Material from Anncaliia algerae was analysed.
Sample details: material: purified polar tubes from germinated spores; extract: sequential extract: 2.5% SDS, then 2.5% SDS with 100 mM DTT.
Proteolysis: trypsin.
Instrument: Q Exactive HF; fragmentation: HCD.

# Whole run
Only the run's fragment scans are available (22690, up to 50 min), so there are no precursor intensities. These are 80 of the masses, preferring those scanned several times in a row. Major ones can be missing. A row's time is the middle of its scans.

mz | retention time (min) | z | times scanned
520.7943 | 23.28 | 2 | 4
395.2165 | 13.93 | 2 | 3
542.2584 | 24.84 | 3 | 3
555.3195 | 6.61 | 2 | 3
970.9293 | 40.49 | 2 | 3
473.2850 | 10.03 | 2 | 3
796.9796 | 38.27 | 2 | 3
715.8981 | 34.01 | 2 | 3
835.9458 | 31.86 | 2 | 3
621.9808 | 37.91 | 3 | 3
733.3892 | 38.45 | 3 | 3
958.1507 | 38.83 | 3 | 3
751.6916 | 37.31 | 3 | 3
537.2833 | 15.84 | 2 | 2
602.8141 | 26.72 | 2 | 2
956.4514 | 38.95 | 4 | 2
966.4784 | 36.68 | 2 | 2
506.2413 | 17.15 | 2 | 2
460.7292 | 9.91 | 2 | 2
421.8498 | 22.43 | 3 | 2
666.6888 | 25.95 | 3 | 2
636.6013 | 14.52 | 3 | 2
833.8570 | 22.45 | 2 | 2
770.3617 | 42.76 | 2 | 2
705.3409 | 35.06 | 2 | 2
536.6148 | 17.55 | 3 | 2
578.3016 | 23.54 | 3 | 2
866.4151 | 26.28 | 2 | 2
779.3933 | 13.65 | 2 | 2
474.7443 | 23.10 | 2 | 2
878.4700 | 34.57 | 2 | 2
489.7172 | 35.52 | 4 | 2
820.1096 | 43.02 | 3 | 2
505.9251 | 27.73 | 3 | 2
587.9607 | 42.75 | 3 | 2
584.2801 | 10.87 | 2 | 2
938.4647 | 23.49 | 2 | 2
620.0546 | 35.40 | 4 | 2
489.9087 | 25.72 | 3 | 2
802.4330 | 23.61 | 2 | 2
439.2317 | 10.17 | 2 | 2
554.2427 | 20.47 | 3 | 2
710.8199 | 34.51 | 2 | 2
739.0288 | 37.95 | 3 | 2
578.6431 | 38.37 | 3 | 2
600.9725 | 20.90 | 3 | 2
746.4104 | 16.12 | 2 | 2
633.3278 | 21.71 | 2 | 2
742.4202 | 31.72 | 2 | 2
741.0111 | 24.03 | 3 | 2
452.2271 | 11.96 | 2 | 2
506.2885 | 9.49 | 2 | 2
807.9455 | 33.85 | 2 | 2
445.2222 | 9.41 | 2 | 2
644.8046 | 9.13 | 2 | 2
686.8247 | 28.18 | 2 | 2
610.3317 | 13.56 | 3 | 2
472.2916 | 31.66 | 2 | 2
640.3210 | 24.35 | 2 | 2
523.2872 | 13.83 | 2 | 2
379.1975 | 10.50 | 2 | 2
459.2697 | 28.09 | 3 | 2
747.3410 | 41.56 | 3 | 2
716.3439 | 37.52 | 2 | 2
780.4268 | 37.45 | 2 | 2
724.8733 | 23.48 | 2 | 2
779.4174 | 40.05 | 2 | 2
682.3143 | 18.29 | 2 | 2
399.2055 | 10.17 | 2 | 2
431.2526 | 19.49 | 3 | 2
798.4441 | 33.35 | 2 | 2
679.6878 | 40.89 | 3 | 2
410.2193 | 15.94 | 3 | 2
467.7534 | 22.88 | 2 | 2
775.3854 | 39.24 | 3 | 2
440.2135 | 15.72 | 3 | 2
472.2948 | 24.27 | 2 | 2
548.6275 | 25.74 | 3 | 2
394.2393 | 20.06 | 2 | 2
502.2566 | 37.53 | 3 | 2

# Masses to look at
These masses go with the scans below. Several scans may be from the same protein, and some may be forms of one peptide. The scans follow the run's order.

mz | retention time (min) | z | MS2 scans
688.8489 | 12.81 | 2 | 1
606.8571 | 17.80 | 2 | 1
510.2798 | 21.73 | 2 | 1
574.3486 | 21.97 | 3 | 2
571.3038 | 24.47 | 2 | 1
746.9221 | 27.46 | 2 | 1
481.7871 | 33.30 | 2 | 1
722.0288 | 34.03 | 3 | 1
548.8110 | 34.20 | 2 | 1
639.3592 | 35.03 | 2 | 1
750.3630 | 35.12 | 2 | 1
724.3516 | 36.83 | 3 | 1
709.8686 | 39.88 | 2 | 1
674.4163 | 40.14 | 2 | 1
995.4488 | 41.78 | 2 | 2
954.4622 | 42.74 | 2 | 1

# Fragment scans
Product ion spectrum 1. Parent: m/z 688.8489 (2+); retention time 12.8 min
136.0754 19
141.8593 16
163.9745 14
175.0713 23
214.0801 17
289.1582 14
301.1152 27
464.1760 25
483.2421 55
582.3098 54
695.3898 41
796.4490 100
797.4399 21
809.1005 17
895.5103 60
Marked peaks:
136.0754: immonium Y
175.0713: b2
214.0801: b3-18
289.1582: y2
301.1152: b4-18
464.1760: b5-18
483.2421: y4
582.3098: y5
695.3898: y6
796.4490: y7
895.5103: y8
Peptide candidates:
1. SSGSYVTIVGHNR: 0.99

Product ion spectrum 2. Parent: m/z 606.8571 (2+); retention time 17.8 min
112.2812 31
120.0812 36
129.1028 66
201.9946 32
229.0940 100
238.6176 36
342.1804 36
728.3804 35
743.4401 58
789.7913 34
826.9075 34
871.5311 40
Marked peaks:
229.0940: b2
342.1804: b3
743.4401: y6
871.5311: y7
Peptide candidates:
1. NNIKDNILLR: 0.90

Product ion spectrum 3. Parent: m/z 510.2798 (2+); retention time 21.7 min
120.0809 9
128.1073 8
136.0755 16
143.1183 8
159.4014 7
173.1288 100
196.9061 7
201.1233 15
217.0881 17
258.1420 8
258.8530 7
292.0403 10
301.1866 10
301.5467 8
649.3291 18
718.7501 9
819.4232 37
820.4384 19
Marked peaks:
120.0809: immonium F
173.1288: a2
201.1233: b2
258.1420: b3
301.1866: y3
649.3291: y6
Peptide candidates:
1. SIGISNFGPK: 0.90

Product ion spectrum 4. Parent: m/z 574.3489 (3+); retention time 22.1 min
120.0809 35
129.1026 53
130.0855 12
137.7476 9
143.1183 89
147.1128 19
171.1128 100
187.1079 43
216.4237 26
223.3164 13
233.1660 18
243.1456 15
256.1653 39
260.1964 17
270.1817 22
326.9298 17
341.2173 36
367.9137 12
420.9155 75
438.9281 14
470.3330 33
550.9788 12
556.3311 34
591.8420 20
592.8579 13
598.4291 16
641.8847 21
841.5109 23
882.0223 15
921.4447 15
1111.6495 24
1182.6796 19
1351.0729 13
Marked peaks:
129.1026: y1-18
130.0855: y1-17
143.1183: a2
147.1128: y1
171.1128: b2
256.1653: GVV internal
260.1964: y2
270.1817: VIG internal
341.2173: b4
470.3330: y4
556.3311: y11(2+)
591.8420: y12(2+)
598.4291: y5
841.5109: y7
1111.6495: y11
1182.6796: y12
Peptide candidates:
1. AVIGVVAGGGVNEKPILK: 0.99

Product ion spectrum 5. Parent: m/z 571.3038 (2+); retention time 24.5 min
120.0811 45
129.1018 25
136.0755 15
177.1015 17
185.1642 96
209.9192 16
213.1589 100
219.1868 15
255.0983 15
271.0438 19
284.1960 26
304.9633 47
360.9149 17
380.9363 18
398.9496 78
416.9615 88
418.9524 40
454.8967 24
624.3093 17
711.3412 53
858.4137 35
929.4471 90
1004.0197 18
Marked peaks:
120.0811: immonium F
185.1642: a2
213.1589: b2
284.1960: b3
624.3093: y6
711.3412: y7
858.4137: y8
929.4471: y9
Peptide candidates:
1. IVAFSSFGGTR: 0.90

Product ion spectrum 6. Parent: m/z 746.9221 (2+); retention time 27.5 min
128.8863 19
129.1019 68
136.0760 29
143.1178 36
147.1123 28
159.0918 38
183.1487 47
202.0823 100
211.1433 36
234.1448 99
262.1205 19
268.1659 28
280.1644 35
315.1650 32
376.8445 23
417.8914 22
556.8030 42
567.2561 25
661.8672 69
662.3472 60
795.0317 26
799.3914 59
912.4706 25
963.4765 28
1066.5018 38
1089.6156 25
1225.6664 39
Marked peaks:
129.1019: y1-18
143.1178: a2
147.1123: y1
183.1487: PL-28 internal
211.1433: PL internal
234.1448: y2
268.1659: b3
556.8030: y10(2+)
661.8672: y12(2+)
662.3472: y6
799.3914: y7
912.4706: y8
1225.6664: y11
Peptide candidates:
1. VAPLSIIHAEIDSK: 0.99

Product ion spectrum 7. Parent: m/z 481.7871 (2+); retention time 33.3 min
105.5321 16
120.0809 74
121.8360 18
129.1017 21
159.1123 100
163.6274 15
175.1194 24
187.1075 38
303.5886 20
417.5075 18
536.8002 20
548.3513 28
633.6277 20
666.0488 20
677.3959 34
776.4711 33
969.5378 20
Marked peaks:
120.0809: immonium F
159.1123: a2
175.1194: y1
187.1075: b2
548.3513: y4
677.3959: y5
776.4711: y6
Peptide candidates:
1. SVVEILFR: 0.99

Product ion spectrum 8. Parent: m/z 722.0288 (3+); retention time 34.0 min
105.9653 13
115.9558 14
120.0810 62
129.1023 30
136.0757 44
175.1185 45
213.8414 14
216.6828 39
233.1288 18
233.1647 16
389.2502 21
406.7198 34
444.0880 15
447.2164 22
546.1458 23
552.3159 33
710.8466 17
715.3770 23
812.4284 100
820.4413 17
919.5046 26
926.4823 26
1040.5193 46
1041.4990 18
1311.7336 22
Marked peaks:
120.0810: b2-18(2+)
136.0757: immonium Y
175.1185: y1
389.2502: y3
406.7198: y6(2+)
552.3159: y4
715.3770: y5
812.4284: y6
926.4823: y7
1040.5193: y8
Peptide candidates:
1. QKDTYDFLLNNPYYLTR: 0.90

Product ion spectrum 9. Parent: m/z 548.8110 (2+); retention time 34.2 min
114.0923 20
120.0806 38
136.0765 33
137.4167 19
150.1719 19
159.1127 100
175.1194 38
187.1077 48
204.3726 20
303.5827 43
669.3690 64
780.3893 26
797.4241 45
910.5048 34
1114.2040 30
Marked peaks:
120.0806: immonium F
159.1127: a2
175.1194: y1
187.1077: b2
669.3690: y5
780.3893: y6-17
797.4241: y6
910.5048: y7
Peptide candidates:
1. SVLQSFFLR: 0.95

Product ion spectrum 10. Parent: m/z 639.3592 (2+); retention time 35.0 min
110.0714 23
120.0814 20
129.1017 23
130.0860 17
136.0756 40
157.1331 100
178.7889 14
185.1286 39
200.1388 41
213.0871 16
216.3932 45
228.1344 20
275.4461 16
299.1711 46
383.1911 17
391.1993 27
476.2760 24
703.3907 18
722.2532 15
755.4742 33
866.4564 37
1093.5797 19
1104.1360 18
Marked peaks:
129.1017: y1-18
130.0860: y1-17
136.0756: immonium Y
157.1331: a2
185.1286: b2
200.1388: IN-28 internal
228.1344: IN internal
299.1711: b3
391.1993: NIY internal
476.2760: y4
703.3907: y6
866.4564: y7
1093.5797: y9
Peptide candidates:
1. AINIYNLLESK: 0.99

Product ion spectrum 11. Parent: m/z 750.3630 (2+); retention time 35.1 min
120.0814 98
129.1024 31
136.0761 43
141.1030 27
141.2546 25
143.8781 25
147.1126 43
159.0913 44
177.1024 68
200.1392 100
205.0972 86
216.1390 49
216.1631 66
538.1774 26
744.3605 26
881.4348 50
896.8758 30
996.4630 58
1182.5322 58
Marked peaks:
120.0814: immonium F
129.1024: y1-18
147.1126: y1
159.0913: immonium W
177.1024: a2
205.0972: b2
881.4348: y8
996.4630: y9
1182.5322: y10
Peptide candidates:
1. GFLWDGENFSTVK: 0.90

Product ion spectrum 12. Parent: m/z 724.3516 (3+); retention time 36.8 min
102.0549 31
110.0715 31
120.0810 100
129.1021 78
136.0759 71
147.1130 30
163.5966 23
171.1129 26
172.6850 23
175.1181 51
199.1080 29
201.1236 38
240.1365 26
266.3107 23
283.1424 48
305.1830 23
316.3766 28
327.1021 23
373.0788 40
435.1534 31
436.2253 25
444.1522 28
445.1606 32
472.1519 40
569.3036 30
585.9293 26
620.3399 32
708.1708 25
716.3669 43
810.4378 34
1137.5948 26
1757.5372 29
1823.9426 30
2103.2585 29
Marked peaks: no assignments
Peptide candidates: unidentified

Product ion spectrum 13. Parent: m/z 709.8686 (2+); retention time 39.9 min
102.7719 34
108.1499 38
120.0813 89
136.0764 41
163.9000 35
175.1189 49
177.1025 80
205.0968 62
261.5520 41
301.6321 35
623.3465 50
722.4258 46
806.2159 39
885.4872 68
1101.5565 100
Marked peaks:
120.0813: immonium F
136.0764: immonium Y
175.1189: y1
177.1025: a2
205.0968: b2
623.3465: y5
722.4258: y6
885.4872: y7
1101.5565: y9
Peptide candidates:
1. GFISEYVSIFTR: 0.99

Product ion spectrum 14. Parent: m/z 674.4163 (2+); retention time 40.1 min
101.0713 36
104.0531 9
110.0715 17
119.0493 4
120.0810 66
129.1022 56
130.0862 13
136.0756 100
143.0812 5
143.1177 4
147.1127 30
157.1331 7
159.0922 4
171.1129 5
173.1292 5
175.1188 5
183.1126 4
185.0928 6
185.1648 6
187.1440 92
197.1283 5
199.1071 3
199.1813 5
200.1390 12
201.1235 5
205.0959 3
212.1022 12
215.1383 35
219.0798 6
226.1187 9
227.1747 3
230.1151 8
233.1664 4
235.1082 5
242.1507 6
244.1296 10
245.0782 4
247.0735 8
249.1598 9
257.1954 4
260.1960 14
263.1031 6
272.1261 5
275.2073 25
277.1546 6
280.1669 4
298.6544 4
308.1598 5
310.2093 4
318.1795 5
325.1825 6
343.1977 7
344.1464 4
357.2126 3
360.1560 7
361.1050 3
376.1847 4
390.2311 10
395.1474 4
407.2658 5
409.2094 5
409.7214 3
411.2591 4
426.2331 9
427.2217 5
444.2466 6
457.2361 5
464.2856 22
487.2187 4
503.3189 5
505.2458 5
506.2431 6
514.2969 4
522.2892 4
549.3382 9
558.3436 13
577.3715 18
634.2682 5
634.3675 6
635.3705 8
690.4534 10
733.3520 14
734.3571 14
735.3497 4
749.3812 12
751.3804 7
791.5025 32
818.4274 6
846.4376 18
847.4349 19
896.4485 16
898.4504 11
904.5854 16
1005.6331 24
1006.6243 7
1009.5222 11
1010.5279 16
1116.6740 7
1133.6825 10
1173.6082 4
Marked peaks:
101.0713: immonium Q
120.0810: immonium F
129.1022: y1-18
130.0862: y1-17
147.1127: y1
187.1440: a2
197.1283: b2-18
215.1383: b2
260.1960: y2
318.1795: LGF internal
325.1825: b3-18
343.1977: b3
407.2658: y3
426.2331: b4-18
427.2217: b4-17
444.2466: b4
464.2856: y4
503.3189: y9(2+)
558.3436: y10-18(2+)
577.3715: y5
690.4534: y6
791.5025: y7
904.5854: y8
1005.6331: y9
1116.6740: y10-17
1133.6825: y10
Peptide candidates:
1. TLQTITLLGFLK: 0.99

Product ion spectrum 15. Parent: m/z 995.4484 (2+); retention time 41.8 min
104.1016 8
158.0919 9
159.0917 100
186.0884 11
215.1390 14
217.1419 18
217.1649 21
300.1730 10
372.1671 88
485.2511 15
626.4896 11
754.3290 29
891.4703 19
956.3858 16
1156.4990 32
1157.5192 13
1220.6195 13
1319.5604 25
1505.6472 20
Marked peaks:
158.0919: a2
159.0917: immonium W
186.0884: b2
300.1730: WL internal
372.1671: b3
485.2511: b4
754.3290: y6
956.3858: y8
1156.4990: y10
1319.5604: y11
1505.6472: y12
Peptide candidates:
1. NAWLWYSLSDFC[Carbamidomethyl]NTGR: 0.90

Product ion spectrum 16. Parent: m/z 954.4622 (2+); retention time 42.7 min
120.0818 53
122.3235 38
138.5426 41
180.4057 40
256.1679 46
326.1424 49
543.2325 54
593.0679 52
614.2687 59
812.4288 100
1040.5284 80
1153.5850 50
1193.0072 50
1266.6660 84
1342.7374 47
Marked peaks:
120.0818: immonium F
812.4288: y6
1040.5284: y8
1153.5850: y9
1266.6660: y10
Peptide candidates:
1. DTYDFLLNNPYYLTR: 0.90

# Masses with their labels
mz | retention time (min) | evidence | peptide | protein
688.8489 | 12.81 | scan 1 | SSGSYVTIVGHNR | Large ribosomal subunit protein uL2 C-terminal domain-containing protein (A0A059F3H0)
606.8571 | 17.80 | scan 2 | NNIKDNILLR | RanBD1 domain-containing protein (A0A059F3Y5)
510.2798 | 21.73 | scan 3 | SIGISNFGPK | NADP-dependent oxidoreductase domain-containing protein (A0A059F2A8)
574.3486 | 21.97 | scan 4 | AVIGVVAGGGVNEKPILK | Large ribosomal subunit protein uL2 C-terminal domain-containing protein (A0A059F3H0)
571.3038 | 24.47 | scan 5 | IVAFSSFGGTR | NADP-dependent oxidoreductase domain-containing protein (A0A059F2A8)
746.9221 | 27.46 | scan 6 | VAPLSIIHAEIDSK | Large ribosomal subunit protein uL2 C-terminal domain-containing protein (A0A059F3H0)
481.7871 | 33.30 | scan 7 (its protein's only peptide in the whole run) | SVVEILFR | DEAD/DEAH box helicase (A0A059F381) (rests on one peptide)
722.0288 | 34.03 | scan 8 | QKDTYDFLLNNPYYLTR | Uncharacterized protein (A0A059EZB5)
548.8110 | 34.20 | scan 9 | SVLQSFFLR | Uncharacterized protein (A0A059F139)
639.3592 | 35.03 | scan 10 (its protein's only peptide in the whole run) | AINIYNLLESK | Uncharacterized protein (A0A059F3W2) (rests on one peptide)
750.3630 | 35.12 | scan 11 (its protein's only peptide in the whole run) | GFLWDGENFSTVK | Uncharacterized protein (A0A059F3J9) (rests on one peptide)
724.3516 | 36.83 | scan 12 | unassigned | -
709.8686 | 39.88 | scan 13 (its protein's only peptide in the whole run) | GFISEYVSIFTR | Proteasome alpha-type subunits domain-containing protein (A0A059F5L1) (rests on one peptide)
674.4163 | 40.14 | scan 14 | TLQTITLLGFLK | Uncharacterized protein (A0A059F139)
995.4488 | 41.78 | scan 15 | NAWLWYSLSDFC[Carbamidomethyl]NTGR | RanBD1 domain-containing protein (A0A059F3Y5)
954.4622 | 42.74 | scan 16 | DTYDFLLNNPYYLTR | Uncharacterized protein (A0A059EZB5)

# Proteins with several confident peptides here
- Scans 1, 4 and 6: 3 peptides of Large ribosomal subunit protein uL2 C-terminal domain-containing protein (H312_00732, A0A059F3H0). These scans cover residues 49-62, 121-133 and 156-173 of its 247 residues.
- Scans 2 and 15: 2 peptides of RanBD1 domain-containing protein (H312_00716, A0A059F3Y5). These scans cover residues 105-114 and 180-195 of its 235 residues.
- Scans 3 and 5: 2 peptides of NADP-dependent oxidoreductase domain-containing protein (H312_01173, A0A059F2A8). These scans cover residues 146-155 and 195-205 of its 294 residues.
- Scans 8 and 16: 2 peptides of Uncharacterized protein (H312_02543, A0A059EZB5). These scans cover residues 91-107 of its 174 residues.
- Scans 9 and 14: 2 peptides of Uncharacterized protein (H312_01889, A0A059F139). These scans cover residues 101-112 and 272-280 of its 842 residues.